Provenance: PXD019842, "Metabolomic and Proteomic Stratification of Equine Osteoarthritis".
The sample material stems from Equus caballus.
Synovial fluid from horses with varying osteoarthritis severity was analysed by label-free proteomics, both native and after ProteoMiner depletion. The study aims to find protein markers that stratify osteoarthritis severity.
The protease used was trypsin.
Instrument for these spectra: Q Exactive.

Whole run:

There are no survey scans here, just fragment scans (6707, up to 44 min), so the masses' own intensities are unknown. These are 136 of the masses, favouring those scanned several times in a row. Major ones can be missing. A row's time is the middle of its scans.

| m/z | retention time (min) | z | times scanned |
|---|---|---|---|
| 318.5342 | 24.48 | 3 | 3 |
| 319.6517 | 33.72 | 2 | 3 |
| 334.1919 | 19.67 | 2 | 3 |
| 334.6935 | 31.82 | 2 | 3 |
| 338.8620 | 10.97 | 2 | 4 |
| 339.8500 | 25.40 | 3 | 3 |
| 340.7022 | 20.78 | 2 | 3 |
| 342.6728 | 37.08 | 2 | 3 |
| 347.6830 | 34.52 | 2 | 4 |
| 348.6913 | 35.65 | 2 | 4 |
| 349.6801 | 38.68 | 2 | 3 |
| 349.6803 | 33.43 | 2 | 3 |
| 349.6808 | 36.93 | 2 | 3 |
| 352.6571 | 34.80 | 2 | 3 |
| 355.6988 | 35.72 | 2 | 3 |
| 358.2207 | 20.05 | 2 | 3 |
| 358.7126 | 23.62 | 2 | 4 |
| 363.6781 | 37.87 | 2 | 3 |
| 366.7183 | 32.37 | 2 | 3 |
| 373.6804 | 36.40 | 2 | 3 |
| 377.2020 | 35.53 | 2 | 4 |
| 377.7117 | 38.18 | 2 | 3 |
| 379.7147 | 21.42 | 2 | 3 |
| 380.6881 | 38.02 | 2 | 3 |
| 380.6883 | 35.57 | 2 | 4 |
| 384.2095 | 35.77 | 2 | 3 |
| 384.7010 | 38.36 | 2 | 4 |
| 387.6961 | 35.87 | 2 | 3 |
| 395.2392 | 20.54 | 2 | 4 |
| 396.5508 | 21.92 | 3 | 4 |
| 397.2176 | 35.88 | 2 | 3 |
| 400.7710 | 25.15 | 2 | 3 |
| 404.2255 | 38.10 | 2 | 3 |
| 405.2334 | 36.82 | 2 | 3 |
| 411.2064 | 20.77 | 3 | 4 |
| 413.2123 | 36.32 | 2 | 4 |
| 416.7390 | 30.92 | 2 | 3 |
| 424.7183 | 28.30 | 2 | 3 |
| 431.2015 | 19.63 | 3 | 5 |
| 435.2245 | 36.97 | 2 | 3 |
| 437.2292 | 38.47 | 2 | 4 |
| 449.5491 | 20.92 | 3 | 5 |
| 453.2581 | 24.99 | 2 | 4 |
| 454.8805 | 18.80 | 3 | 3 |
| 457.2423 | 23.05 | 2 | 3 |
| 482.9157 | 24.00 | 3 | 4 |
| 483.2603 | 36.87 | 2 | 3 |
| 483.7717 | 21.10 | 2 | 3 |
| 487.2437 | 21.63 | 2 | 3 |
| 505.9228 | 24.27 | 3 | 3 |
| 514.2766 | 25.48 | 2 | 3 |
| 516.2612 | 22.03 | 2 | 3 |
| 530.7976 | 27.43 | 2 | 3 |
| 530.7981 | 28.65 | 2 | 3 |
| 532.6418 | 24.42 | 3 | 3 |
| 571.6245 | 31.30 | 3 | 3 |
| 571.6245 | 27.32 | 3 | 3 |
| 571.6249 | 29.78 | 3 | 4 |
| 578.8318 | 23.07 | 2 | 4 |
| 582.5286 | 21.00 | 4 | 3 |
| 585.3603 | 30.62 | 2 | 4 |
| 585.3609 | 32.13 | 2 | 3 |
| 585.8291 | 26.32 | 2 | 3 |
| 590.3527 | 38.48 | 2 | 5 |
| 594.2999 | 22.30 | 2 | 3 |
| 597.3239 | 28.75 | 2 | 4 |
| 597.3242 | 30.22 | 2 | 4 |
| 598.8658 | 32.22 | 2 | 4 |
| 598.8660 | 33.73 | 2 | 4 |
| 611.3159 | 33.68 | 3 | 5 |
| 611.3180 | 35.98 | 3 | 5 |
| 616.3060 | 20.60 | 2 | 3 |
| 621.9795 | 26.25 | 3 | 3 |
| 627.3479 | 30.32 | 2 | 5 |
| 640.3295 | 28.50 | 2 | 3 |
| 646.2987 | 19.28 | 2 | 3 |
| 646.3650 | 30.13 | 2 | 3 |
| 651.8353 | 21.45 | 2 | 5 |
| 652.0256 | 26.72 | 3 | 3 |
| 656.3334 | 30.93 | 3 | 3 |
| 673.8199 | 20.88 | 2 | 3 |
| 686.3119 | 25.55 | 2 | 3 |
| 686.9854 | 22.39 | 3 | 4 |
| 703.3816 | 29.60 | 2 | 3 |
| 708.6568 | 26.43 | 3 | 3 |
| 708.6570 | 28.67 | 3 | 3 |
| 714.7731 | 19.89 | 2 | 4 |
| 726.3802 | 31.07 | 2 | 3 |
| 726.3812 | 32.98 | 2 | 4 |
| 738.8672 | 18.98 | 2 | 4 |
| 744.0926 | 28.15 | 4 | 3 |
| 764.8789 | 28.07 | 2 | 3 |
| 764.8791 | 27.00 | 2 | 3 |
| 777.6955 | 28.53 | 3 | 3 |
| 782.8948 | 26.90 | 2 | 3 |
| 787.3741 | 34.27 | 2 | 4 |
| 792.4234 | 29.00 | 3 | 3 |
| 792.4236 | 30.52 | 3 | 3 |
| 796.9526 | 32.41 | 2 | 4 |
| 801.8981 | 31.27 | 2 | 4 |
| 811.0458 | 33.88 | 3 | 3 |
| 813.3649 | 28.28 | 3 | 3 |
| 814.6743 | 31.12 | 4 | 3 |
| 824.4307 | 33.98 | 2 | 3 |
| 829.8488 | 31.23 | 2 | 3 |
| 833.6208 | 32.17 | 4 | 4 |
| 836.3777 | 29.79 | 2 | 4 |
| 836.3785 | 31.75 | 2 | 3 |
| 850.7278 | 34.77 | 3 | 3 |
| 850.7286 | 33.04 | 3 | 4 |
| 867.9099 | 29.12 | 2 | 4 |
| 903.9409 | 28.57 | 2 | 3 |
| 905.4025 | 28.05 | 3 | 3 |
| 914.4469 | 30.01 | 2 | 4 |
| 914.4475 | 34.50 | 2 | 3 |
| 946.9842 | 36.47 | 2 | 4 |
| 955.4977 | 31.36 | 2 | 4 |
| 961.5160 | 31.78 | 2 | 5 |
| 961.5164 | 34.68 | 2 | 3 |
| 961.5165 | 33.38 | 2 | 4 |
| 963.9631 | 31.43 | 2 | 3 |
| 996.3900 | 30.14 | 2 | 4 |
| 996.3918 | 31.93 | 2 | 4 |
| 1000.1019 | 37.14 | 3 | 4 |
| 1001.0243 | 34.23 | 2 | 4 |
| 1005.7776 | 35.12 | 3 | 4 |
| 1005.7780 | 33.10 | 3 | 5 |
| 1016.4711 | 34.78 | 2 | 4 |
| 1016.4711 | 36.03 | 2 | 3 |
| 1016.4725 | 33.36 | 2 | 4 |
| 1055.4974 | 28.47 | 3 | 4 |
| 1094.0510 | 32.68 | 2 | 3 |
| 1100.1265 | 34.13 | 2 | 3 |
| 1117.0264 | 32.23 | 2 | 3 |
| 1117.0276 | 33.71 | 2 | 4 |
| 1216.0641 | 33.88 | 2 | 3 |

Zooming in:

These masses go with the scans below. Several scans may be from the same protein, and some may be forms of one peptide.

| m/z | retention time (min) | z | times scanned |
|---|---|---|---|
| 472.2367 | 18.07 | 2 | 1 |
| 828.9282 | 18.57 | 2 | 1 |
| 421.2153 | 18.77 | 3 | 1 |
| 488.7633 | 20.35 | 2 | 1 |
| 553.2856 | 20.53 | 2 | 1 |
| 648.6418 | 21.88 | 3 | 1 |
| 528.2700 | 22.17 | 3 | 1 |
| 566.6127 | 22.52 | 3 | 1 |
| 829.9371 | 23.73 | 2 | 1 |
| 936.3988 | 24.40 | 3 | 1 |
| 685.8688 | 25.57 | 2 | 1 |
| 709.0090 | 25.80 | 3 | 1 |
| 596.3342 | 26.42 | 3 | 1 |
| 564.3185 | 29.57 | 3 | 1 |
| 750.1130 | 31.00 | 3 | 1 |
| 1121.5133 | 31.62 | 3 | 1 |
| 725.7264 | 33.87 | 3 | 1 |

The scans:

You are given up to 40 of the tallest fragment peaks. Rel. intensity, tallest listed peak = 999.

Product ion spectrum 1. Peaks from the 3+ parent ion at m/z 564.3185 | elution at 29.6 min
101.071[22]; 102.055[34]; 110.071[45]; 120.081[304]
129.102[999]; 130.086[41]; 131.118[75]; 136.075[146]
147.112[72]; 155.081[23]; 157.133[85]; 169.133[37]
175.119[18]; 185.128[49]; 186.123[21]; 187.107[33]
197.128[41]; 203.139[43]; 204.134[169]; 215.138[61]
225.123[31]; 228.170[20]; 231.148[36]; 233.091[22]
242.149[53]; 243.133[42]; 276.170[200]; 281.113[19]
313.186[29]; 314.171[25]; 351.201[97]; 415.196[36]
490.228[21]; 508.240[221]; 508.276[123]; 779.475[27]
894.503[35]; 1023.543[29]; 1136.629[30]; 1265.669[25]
Leading candidate: IQAIELEDLLRYSK (confident)
Protein: Biglycan (BGN, O46403)
Explained peaks:
101.071  imm. Q
102.055  imm. E
129.102  y1-18
130.086  y1-17
136.075  imm. Y
147.112  y1
225.123  b2-17
242.149  b2
313.186  b3
779.475  y6
894.503  y7
1023.543  y8
1136.629  y9
1265.669  y10

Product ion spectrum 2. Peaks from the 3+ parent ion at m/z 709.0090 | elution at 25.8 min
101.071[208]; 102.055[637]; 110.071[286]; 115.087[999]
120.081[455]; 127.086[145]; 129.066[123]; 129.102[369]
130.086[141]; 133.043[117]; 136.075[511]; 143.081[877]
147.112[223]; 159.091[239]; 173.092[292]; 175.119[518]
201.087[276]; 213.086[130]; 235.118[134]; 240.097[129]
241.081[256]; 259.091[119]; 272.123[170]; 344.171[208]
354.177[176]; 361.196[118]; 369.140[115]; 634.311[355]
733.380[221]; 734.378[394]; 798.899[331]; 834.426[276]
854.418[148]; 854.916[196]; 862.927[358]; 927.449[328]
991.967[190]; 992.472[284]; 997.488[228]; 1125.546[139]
Leading candidate: AAEEQESRVQYTVC[Carbamidomethyl]IWR (confident)
Protein: C4a anaphylatoxin (LOC100059239, A0A9L0R7H5)
Explained peaks:
101.071  imm. Q
102.055  imm. E
115.087  a2
133.043  imm. C(cam)
136.075  imm. Y
143.081  b2
159.091  imm. W
173.092  int AE-28
175.119  y1
201.087  int AE
241.081  int EE-18
259.091  int EE
272.123  b3
344.171  y2-17
361.196  y2
634.311  y4
733.380  y5
734.378  y11^2+
798.899  y12^2+
834.426  y6
854.418  y13-17^2+
854.916  y13-17^2+ iso1
862.927  y13^2+
927.449  y14^2+
991.967  y15^2+
992.472  y15^2+ iso1
997.488  y7
1125.546  y8

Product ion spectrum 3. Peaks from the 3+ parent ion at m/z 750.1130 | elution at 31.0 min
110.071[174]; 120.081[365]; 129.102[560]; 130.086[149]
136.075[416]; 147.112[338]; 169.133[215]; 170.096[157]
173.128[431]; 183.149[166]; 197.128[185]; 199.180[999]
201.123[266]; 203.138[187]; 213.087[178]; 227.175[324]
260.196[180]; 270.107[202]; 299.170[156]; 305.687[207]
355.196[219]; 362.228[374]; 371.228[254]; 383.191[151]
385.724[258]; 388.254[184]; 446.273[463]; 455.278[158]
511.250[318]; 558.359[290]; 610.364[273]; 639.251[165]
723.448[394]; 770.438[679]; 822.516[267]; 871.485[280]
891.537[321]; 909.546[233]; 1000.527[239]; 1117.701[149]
Leading candidate: LLPVGRTVIVSIETPDGIQIK (probable)
Protein: Complement C3 (C3, A0A9L0RG95)
Explained peaks:
129.102  y1-18
130.086  y1-17
147.112  y1
199.180  a2
227.175  b2
260.196  y2
270.107  int PDG
299.170  int GIQ
371.228  y3-17
383.191  int PDGI
385.724  y7^2+
388.254  y3
511.250  int PDGIQ
558.359  y5
610.364  int PVGRTV
770.438  y7
871.485  y8
1000.527  y9
1117.701  b11-18

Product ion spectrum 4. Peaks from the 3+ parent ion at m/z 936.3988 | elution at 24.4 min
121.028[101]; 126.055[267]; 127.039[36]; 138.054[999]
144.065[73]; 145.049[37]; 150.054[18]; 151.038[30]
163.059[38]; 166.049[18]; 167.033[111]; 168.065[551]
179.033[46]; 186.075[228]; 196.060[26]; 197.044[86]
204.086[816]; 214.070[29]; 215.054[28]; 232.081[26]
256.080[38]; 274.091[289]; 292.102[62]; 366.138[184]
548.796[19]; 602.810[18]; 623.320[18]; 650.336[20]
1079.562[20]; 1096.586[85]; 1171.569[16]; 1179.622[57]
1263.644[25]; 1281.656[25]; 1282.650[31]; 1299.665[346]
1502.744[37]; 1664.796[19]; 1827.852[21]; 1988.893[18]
Leading candidate: unidentified

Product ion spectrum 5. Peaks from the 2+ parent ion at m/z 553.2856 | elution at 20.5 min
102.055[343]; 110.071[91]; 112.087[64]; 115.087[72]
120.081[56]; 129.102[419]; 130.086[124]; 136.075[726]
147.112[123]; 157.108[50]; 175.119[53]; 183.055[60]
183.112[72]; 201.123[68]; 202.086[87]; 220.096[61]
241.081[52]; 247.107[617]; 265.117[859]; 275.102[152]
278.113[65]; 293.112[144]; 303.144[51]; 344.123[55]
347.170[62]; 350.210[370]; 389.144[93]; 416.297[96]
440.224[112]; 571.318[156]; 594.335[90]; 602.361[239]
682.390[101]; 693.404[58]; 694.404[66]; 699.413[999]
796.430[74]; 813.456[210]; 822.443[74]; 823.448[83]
Leading candidate: EYNPGERIK (confident)
Protein: C4a anaphylatoxin (LOC100059239, A0A9L0R7H5)
Explained peaks:
102.055  a1
112.087  imm. R-17
129.102  y1-18
130.086  y1-17
136.075  imm. Y
147.112  y1
265.117  a2
275.102  b2-18
278.113  int YN
293.112  b2
350.210  y6^2+
389.144  b3-18
416.297  y3
440.224  int PGER
602.361  y5
682.390  y6-17
699.413  y6
796.430  y7-17
813.456  y7

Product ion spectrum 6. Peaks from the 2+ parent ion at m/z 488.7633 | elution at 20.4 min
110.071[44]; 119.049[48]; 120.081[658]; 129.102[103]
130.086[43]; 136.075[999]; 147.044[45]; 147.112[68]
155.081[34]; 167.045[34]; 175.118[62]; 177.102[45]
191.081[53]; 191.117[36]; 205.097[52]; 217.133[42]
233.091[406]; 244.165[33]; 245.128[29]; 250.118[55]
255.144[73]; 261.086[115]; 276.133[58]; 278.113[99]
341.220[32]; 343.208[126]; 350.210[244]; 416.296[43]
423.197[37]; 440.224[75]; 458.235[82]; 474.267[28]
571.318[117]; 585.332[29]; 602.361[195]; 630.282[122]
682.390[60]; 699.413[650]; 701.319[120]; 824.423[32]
Against scan 5, the neutral mass is about 129.04 Da lighter. Shared peaks include that scan's y1, y3, y5, y6 and y6^2+.
Leading candidate: YNPGERIK (confident)
Protein: C4a anaphylatoxin (LOC100059239, A0A9L0R7H5)
Explained peaks:
129.102  y1-18
130.086  y1-17
136.075  imm. Y
147.112  y1
155.081  int PG
250.118  a2
261.086  b2-17
278.113  b2
350.210  y6^2+
416.296  y3
440.224  int PGER
585.332  y5-17
602.361  y5
682.390  y6-17
699.413  y6

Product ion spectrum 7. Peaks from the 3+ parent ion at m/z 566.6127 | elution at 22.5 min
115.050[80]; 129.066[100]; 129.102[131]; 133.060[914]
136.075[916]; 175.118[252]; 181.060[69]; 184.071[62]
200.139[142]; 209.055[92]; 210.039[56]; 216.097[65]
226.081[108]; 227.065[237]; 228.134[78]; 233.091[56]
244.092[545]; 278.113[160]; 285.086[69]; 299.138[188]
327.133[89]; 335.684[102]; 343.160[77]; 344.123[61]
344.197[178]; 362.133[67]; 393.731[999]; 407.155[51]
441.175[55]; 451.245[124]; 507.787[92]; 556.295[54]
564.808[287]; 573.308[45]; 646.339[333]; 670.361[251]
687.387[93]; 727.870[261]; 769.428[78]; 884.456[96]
Leading candidate: DQYYNIDVPSRTAR (confident)
Protein: SMB domain-containing protein (F6VTD3)
Explained peaks:
136.075  imm. Y
175.118  y1
200.139  int NI-28
216.097  a2
226.081  b2-18
227.065  b2-17
228.134  int NI
244.092  b2
278.113  int YN
299.138  int YY-28
327.133  int YY
335.684  y6-17^2+
343.160  int NID
344.197  y6^2+
393.731  y7^2+
407.155  b3
441.175  int YYN
451.245  y8^2+
507.787  y9^2+
556.295  y10-17^2+
564.808  y10^2+
573.308  y5-17
646.339  y11^2+
670.361  y6-17
687.387  y6
727.870  y12^2+
769.428  y7-17
884.456  y8-17

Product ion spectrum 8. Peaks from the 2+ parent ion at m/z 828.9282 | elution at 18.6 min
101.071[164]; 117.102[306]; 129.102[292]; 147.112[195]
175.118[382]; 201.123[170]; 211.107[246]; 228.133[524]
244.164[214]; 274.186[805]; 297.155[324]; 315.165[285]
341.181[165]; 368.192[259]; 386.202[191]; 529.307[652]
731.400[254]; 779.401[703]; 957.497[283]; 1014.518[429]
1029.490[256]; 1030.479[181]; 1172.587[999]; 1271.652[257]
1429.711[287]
Leading candidate: VQSAVGTGPTTEPREK (confident)
Protein: Apolipoprotein E (APOE, F6VBP9)
Explained peaks:
101.071  imm. Q
129.102  y1-18
147.112  y1
211.107  b2-17
228.133  b2
297.155  b3-18
315.165  b3
368.192  b4-18
386.202  b4
529.307  y4
779.401  y15^2+
957.497  y8
1014.518  y9
1172.587  y11
1271.652  y12
1429.711  y14

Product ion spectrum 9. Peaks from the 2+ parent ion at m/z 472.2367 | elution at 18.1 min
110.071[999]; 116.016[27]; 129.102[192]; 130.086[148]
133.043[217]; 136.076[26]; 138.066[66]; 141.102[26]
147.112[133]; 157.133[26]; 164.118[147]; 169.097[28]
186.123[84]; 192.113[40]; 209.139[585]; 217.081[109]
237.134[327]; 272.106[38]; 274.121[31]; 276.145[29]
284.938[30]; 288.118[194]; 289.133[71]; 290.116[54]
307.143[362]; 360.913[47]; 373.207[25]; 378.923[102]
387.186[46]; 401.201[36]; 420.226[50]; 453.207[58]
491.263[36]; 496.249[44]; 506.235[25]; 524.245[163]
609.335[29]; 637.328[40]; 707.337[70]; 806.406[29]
Leading candidate: HVSEAIC[Carbamidomethyl]K (confident)
Protein: Apolipoprotein B (APOB, A0A3Q2HRX3)
Explained peaks:
110.071  imm. H
129.102  y1-18
130.086  y1-17
133.043  imm. C(cam)
147.112  y1
209.139  a2
217.081  int SE
237.134  b2
274.121  int IC[Carbamidomethyl]
288.118  int SEA
289.133  y2-18
290.116  y2-17
307.143  y2
387.186  int VSEA
401.201  int SEAI
420.226  y3
453.207  b4
491.263  y4
496.249  a5
506.235  b5-18
524.245  b5
609.335  a6
637.328  b6
707.337  y6
806.406  y7

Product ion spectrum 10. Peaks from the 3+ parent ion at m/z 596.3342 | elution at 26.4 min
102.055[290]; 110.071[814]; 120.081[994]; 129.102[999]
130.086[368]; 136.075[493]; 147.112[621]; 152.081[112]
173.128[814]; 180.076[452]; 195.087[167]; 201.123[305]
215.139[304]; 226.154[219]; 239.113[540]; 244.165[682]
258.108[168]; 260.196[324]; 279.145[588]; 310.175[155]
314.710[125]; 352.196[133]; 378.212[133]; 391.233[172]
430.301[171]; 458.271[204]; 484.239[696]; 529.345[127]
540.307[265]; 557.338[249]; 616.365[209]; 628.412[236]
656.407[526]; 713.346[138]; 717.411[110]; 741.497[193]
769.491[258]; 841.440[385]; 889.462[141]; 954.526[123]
Leading candidate: SLTRVVIEDGTGEAVLK (confident)
Protein: Complement C3 (C3, A0A9L0RG95)
Explained peaks:
102.055  imm. E
129.102  y1-18
130.086  y1-17
147.112  y1
173.128  a2
201.123  b2
258.108  int GEA
260.196  y2
430.301  y4
458.271  b4
529.345  a5
540.307  b5-17
557.338  b5
616.365  y6
628.412  a6
656.407  b6
717.411  y7
741.497  a7
769.491  b7
889.462  y9

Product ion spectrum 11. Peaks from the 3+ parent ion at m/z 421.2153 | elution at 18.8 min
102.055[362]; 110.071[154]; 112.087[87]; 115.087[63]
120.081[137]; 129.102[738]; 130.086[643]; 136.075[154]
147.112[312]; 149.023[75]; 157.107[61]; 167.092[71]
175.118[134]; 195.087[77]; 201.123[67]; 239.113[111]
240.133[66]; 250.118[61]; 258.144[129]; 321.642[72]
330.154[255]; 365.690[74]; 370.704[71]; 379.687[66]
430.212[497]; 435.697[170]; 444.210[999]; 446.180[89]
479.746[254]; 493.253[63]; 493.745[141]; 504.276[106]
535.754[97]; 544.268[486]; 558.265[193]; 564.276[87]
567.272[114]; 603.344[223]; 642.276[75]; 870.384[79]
Leading candidate: RC[Carbamidomethyl]EGRVEVEK (confident)
Protein: CD5 molecule like (CD5L, A0A9L0TP99)
Explained peaks:
102.055  imm. E
112.087  imm. R-17
129.102  y1-18
130.086  y1-17
147.112  y1
258.144  y2-18
321.642  b5-17^2+
330.154  b5^2+
379.687  b6^2+
435.697  b7-17^2+
444.210  b7^2+
446.180  b3
493.745  b8^2+
544.268  y9-18^2+
558.265  b9^2+
642.276  b5-17
870.384  b7-17

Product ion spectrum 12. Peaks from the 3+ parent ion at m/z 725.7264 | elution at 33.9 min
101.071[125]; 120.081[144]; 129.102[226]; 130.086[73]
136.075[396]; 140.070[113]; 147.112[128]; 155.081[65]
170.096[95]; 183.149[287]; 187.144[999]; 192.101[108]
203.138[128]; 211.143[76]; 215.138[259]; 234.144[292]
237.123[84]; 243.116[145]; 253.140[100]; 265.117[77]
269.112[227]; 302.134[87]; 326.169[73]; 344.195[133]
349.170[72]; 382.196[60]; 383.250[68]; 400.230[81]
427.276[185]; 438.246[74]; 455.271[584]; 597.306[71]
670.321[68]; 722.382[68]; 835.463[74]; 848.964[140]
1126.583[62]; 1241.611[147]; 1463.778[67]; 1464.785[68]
Leading candidate: TIYTPGSTVLYRIFTLDSK (probable)
Protein: Complement C3 (C3, A0A9L0RG95)
Explained peaks:
120.081  imm. F
129.102  y1-18
130.086  y1-17
136.075  imm. Y
147.112  y1
187.144  a2
215.138  b2
234.144  y2
349.170  y3
848.964  y15^2+

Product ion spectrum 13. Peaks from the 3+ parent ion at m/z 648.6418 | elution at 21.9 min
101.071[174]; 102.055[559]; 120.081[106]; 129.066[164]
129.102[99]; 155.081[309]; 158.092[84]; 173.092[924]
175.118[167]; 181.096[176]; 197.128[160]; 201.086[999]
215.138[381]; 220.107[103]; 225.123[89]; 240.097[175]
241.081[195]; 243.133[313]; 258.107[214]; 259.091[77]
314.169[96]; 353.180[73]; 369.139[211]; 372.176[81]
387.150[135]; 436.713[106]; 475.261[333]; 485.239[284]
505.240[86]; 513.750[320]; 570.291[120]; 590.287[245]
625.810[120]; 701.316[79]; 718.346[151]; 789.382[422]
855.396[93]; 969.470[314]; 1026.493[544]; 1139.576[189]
Leading candidate: [Carbamidomethyl]-AELEEQLGPMAQDTQAR (unlikely); AELEE[Carbamidomethyl]QLGPMAQDTQAR (unlikely); AELE[Carbamidomethyl]EQLGPMAQDTQAR (unlikely)
Protein: Apolipoprotein E (APOE, F6VBP9), if the peptide is right
Explained peaks for the leading candidate:
101.071  a1
102.055  imm. E
129.066  b1
158.092  y1-17
175.118  y1
240.097  b2-18
258.107  b2
353.180  b3-18
369.139  int EEQ-18
372.176  int ELE
387.150  int EEQ
475.261  y4
590.287  y5
701.316  y6-17
718.346  y6
789.382  y7

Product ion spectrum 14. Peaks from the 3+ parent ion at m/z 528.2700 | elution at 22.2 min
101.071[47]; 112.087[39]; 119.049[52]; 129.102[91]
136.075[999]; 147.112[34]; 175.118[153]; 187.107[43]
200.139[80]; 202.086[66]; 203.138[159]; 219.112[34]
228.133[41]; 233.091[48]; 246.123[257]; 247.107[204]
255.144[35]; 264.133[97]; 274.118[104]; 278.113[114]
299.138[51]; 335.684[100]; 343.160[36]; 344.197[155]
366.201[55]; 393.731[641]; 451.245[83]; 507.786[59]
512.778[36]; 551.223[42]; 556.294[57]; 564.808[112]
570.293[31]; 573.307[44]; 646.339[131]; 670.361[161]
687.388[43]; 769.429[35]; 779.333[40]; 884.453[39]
Relative to scan 7, the neutral mass is about 115.03 Da lighter. Recurring here: scan 7's y1, y6, y6^2+, y7^2+, y8^2+, y9^2+, y10^2+ and y11^2+.
Leading candidate: QYYNIDVPSRTAR (confident)
Protein: SMB domain-containing protein (F6VTD3)
Explained peaks:
101.071  a1
112.087  imm. R-17
136.075  imm. Y
175.118  y1
200.139  int NI-28
228.133  int NI
264.133  a2
274.118  b2-18
278.113  int YN
335.684  y6-17^2+
343.160  int NID
344.197  y6^2+
393.731  y7^2+
451.245  y8^2+
507.786  y9^2+
551.223  b4-18
556.294  y10-17^2+
564.808  y10^2+
573.307  y5-17
646.339  y11^2+
670.361  y6-17
687.388  y6
769.429  y7-17
779.333  b6-18
884.453  y8-17

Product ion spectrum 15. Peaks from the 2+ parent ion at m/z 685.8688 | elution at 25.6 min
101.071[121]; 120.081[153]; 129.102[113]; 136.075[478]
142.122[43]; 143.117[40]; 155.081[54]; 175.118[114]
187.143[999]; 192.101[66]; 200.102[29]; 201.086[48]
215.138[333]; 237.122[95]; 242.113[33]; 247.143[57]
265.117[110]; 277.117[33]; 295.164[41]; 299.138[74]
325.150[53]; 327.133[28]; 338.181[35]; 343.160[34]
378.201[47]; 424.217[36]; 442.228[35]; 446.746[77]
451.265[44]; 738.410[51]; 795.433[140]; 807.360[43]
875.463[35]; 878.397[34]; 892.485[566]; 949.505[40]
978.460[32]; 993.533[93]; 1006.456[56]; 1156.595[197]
Leading candidate: TIYTPGSTVLYR (confident)
Protein: Complement C3 (C3, A0A9L0RG95)
Explained peaks:
136.075  imm. Y
155.081  int PG
175.118  y1
187.143  a2
215.138  b2
237.122  int YT-28
242.113  int PGS
265.117  int YT
338.181  y2
343.160  int TPGS
378.201  b3
442.228  int PGSTV
446.746  y8^2+
451.265  y3
738.410  y6
795.433  y7
875.463  y8-17
892.485  y8
993.533  y9
1156.595  y10

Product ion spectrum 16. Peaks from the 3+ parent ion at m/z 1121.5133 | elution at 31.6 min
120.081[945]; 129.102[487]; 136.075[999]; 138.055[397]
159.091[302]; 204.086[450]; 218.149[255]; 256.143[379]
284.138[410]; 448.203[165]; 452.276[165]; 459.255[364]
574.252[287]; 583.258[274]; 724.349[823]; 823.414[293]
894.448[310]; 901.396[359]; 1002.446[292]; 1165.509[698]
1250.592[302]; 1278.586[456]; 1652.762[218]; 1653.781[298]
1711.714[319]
Leading candidate: TSRNPETDTYILFNPWC[Carbamidomethyl]EEDAVYLDDAK (probable)
Protein: Coagulation factor XIII A chain (F13A1, F6UZI2)
Explained peaks:
120.081  imm. F
129.102  y1-18
136.075  imm. Y
159.091  imm. W
218.149  y2
256.143  int PW-28
284.138  int PW
448.203  y4
574.252  b10-18^2+
583.258  b10^2+
724.349  y6
823.414  y7
894.448  y8
901.396  b8
1002.446  b9
1165.509  b10
1250.592  a11
1278.586  b11

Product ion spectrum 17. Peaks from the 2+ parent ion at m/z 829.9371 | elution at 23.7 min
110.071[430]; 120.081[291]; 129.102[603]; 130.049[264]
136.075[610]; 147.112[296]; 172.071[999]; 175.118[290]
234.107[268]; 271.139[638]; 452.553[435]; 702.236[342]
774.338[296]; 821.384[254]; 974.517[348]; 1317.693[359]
Leading candidate: GNVATEISIERNLDK (probable)
Protein: Apolipoprotein B (APOB, A0A3Q2HRX3)
Explained peaks:
129.102  y1-18
147.112  y1
172.071  b2
271.139  b3
974.517  y8
1317.693  y11

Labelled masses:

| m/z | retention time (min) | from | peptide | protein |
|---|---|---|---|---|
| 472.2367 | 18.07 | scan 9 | HVSEAIC[Carbamidomethyl]K | APOB |
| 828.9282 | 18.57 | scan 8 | VQSAVGTGPTTEPREK | APOE |
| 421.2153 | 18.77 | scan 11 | RC[Carbamidomethyl]EGRVEVEK | CD5L |
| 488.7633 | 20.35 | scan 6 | YNPGERIK | C4a anaphylatoxin (A0A9L0R7H5) |
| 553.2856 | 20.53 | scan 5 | EYNPGERIK | C4a anaphylatoxin (A0A9L0R7H5) |
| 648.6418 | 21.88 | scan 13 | [Carbamidomethyl]-AELEEQLGPMAQDTQAR (only a guess) | APOE, if the peptide is right |
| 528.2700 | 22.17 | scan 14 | QYYNIDVPSRTAR | SMB domain-containing protein (F6VTD3) |
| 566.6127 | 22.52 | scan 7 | DQYYNIDVPSRTAR | SMB domain-containing protein (F6VTD3) |
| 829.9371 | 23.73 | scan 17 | GNVATEISIERNLDK | APOB |
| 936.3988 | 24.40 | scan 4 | unknown | - |
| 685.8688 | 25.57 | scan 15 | TIYTPGSTVLYR | Complement C3 (A0A9L0RG95) |
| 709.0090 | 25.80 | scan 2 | AAEEQESRVQYTVC[Carbamidomethyl]IWR | C4a anaphylatoxin (A0A9L0R7H5) |
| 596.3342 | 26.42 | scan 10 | SLTRVVIEDGTGEAVLK | Complement C3 (A0A9L0RG95) |
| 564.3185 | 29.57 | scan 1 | IQAIELEDLLRYSK | BGN |
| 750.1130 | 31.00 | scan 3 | LLPVGRTVIVSIETPDGIQIK | Complement C3 (A0A9L0RG95) |
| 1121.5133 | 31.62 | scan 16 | TSRNPETDTYILFNPWC[Carbamidomethyl]EEDAVYLDDAK | F13A1 |
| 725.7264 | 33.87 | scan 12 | TIYTPGSTVLYRIFTLDSK | Complement C3 (A0A9L0RG95) |

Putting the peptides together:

- Scans 2, 5 and 6: 3 peptides of C4a anaphylatoxin (LOC100059239, A0A9L0R7H5). These scans cover residues 580-588 and 1458-1474 of its 1744 residues.
- Scans 3, 10, 12 and 15: 4 peptides of Complement C3 (C3, A0A9L0RG95). These scans cover residues 210-249 and 360-376 of its 1736 residues.
- Scans 7 and 14: 2 peptides of SMB domain-containing protein (F6VTD3). These scans cover residues 343-356 of its 374 residues.
- Scans 9 and 17: 2 peptides of Apolipoprotein B (APOB, A0A3Q2HRX3). These scans cover residues 192-206 and 250-257 of its 4562 residues.